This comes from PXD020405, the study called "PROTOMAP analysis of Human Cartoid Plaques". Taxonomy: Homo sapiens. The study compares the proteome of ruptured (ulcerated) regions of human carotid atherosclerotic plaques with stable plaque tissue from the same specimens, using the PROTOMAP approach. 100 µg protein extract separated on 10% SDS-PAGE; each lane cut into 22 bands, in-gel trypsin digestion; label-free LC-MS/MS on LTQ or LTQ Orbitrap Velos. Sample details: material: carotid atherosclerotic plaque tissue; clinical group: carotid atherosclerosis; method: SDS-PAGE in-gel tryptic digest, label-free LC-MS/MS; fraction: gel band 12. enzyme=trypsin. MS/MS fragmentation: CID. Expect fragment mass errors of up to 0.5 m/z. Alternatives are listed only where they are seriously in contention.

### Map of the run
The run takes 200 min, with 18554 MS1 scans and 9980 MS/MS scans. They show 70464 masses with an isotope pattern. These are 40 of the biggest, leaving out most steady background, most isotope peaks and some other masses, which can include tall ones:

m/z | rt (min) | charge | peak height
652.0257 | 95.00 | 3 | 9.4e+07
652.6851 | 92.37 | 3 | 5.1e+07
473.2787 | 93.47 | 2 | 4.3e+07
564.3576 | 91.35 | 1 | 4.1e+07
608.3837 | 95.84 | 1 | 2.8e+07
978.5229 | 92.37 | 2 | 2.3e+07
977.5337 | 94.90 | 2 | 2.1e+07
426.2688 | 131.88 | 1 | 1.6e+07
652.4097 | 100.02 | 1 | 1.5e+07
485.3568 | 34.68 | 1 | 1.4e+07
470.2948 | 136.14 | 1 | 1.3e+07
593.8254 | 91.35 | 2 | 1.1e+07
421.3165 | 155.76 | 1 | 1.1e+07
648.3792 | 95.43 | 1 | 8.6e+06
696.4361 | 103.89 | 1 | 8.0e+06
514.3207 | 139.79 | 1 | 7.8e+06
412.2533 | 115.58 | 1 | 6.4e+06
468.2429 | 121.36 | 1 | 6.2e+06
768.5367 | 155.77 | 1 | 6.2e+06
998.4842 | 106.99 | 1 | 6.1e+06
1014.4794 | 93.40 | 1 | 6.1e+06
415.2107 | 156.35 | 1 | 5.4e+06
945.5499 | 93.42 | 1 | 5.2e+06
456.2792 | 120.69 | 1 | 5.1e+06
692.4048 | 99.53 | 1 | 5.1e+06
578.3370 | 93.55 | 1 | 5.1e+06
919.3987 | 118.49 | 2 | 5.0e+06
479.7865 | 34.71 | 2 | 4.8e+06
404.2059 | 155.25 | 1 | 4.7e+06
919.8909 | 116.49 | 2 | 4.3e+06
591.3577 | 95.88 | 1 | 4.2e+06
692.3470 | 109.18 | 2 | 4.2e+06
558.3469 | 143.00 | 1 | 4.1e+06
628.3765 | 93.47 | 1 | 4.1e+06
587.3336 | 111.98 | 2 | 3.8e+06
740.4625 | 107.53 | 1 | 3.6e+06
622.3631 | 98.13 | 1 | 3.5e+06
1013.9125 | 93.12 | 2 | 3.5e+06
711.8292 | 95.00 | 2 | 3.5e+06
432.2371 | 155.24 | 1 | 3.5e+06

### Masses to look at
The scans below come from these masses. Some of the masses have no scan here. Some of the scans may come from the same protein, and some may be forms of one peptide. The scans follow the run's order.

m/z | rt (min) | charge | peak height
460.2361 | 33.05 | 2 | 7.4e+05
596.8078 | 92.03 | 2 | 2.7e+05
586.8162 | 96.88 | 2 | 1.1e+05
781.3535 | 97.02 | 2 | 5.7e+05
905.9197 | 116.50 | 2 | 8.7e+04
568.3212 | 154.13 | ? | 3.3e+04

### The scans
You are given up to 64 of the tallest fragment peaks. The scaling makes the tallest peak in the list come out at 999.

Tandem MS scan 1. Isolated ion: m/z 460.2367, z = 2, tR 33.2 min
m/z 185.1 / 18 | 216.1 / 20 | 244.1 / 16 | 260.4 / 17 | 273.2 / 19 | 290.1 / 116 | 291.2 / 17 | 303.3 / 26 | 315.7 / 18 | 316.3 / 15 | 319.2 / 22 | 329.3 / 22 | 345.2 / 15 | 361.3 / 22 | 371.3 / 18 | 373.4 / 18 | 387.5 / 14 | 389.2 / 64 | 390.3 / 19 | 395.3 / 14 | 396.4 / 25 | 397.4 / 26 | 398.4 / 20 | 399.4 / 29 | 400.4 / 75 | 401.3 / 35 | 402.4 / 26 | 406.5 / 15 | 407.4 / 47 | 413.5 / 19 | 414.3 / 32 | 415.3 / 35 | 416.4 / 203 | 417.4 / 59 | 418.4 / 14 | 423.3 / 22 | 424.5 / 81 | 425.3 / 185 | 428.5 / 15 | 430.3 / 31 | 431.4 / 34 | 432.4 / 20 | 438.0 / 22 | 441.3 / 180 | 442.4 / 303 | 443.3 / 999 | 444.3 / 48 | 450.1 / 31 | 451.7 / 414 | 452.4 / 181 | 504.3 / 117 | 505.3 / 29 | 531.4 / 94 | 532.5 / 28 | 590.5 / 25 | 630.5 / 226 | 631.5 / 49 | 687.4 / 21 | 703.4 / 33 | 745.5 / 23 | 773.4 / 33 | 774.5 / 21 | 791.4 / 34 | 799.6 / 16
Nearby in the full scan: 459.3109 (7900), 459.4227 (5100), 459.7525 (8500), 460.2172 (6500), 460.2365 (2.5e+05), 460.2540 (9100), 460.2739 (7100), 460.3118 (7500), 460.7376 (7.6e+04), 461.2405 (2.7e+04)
Rank 1: QIM(+15.99)DQLR
Est. probability: 60%
Other contenders: something else (40%)
Protein: Mediator of RNA polymerase II transcription subunit 30 (MED30, Q96HR3), if the peptide is right
Peak labels:
- 451.7: parent-H2O 2+
- 416.4: y3
- 504.3: b4
- 531.4: y4
- 389.2: b3
- 417.4: y3 isotope
- 791.4: y6
- 773.4: y6-H2O
- 505.3: b4 isotope
- 532.5: y4 isotope
- 745.5: b6
- 361.3: a3
- 390.3: b3 isotope

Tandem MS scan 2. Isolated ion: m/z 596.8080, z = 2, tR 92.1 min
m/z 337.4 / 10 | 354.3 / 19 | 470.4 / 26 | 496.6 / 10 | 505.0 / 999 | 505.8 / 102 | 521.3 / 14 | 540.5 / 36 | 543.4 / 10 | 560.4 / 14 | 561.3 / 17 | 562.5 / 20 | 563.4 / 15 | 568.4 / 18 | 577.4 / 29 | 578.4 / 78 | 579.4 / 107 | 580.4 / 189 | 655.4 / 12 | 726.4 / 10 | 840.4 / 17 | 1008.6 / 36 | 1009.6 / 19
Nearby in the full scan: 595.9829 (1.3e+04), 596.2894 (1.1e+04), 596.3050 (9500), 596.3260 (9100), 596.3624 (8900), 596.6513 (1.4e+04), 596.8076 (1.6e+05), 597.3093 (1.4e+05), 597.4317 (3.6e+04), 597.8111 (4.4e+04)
Rank 1: IAPANADFAFR
Est. probability: 99%
Other contenders: nothing close
Protein: Kallistatin (SERPINA4, P29622)
Peak labels:
- 505.0: y9 2+
- 1008.6: y9
- 1009.6: y9 isotope

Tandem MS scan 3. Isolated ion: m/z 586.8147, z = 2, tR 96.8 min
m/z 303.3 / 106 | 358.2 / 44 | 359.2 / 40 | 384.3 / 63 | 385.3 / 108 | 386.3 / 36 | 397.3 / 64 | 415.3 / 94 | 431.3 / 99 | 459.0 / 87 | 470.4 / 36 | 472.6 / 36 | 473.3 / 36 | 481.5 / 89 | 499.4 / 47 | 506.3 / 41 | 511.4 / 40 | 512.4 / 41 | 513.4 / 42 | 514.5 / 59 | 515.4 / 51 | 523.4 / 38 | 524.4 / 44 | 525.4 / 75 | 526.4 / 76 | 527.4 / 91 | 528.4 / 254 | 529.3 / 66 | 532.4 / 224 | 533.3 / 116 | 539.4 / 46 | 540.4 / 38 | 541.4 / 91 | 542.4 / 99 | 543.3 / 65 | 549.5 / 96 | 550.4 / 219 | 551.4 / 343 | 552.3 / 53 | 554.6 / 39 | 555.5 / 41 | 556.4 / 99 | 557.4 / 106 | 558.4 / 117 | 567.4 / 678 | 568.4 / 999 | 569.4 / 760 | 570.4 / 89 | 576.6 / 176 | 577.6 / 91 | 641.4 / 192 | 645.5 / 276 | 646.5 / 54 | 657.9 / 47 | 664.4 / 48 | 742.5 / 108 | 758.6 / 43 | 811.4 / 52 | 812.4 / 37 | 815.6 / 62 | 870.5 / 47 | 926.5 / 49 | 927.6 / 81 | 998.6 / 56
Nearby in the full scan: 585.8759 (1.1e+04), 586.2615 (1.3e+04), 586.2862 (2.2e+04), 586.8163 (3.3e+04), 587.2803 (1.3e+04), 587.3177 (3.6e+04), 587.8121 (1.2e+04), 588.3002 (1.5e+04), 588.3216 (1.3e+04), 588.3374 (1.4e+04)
Rank 1: (+27.99)-EVTGIITQGAR
Est. probability: 85%
Other contenders: something else (15%)
Protein: Lactadherin (MFGE8, Q08431)
Peak labels:
- 645.5: y6
- 528.4: b5
- 532.4: y5
- 641.4: b6
- 742.5: b7
- 303.3: y3
- 431.3: y4
- 415.3: b4
- 459.0: y9 2+
- 927.6: b9
- 529.3: b5 isotope
- 397.3: b4-H2O
- 815.6: y8
- 998.6: b10
- 646.5: y6 isotope
- 870.5: b8
- 358.2: b3
- 758.6: y7

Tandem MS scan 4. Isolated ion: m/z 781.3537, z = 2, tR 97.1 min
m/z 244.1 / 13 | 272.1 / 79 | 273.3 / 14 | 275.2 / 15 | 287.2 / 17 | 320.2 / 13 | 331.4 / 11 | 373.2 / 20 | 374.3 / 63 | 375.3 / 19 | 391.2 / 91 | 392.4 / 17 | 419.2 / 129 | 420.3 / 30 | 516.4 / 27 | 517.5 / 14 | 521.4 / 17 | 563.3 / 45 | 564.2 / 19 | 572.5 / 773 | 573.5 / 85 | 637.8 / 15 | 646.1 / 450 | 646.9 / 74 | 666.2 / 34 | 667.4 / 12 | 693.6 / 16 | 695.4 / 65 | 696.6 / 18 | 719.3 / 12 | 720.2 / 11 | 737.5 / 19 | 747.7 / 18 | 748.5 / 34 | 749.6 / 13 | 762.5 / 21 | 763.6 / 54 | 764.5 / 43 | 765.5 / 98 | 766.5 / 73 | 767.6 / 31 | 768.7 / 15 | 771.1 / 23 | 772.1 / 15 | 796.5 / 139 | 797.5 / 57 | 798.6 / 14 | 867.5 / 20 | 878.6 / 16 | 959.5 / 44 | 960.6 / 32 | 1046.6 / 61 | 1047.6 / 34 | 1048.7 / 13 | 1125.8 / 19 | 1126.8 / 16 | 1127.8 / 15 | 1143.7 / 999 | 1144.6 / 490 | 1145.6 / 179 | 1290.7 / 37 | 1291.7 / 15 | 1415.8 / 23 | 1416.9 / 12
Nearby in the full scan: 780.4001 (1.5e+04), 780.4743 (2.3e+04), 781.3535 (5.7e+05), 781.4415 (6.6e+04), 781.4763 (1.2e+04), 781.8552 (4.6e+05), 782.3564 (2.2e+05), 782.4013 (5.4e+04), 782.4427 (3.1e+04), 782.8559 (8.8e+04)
Rank 1: GDVFPSYTC(+71.04)TC(+57.02)LK
Est. probability: 75%
Other contenders: something else (25%)
Protein: Lactadherin (MFGE8, Q08431), if the peptide is right
Peak labels:
- 1143.7: y9
- 572.5: y9 2+
- 1144.6: y9 isotope
- 646.1: y10 2+
- 796.5: y6
- 419.2: b4
- 391.2: a4
- 272.1: b3
- 766.5: b7
- 695.4: y5
- 1046.6: y8
- 797.5: y6 isotope
- 563.3: y9-H2O 2+
- 959.5: y7
- 1290.7: y10
- 1047.6: y8 isotope
- 748.5: b7-H2O
- 960.6: y7 isotope
- 767.6: b7 isotope
- 420.3: y3
- 516.4: b5
- 1415.8: b12
- 867.5: b8
- 1291.7: y10 isotope
- 749.6: b7-H2O isotope
- 1416.9: b12 isotope

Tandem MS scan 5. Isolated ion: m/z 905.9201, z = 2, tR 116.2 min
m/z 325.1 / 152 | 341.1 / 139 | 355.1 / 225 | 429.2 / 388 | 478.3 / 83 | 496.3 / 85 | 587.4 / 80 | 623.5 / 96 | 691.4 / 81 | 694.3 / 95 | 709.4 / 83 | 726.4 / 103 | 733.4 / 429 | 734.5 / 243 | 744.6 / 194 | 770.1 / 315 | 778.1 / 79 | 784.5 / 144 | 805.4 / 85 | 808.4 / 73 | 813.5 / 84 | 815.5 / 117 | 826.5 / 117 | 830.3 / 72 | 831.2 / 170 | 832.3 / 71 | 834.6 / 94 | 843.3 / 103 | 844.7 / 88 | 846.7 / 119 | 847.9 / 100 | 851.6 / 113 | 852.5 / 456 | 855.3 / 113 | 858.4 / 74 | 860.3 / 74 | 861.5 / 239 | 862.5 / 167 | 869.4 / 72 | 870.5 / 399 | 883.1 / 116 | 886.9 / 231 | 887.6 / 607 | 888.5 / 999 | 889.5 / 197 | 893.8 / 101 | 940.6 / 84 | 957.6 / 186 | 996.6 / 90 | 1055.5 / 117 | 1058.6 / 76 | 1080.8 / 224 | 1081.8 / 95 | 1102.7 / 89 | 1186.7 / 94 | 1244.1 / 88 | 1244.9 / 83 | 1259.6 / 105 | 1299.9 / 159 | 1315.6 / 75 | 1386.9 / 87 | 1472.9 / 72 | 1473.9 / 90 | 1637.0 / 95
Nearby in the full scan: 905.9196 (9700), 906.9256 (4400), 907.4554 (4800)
Rank 1: ATLDVDEAGTEAAAATSFA
Est. probability: 65%
Other contenders: something else (35%)
Protein: Kallistatin (SERPINA4, P29622), if the peptide is right
Peak labels:
- 744.6: b7
- 815.5: b8
- 726.4: b7-H2O
- 996.6: y11
- 1102.7: b11
- 496.3: y5
- 478.3: y5-H2O
- 709.4: y8
- 691.4: y8-H2O
- 587.4: a6
- 1315.6: b14

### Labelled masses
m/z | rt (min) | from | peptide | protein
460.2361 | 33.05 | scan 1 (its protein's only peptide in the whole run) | QIM(+15.99)DQLR (uncertain) | MED30, if the peptide is right (rests on one peptide)
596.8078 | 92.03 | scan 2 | IAPANADFAFR | SERPINA4
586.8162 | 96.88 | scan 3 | (+27.99)-EVTGIITQGAR | MFGE8
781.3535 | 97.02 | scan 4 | GDVFPSYTC(+71.04)TC(+57.02)LK (uncertain) | MFGE8, if the peptide is right
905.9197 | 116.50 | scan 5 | ATLDVDEAGTEAAAATSFA (uncertain) | SERPINA4, if the peptide is right
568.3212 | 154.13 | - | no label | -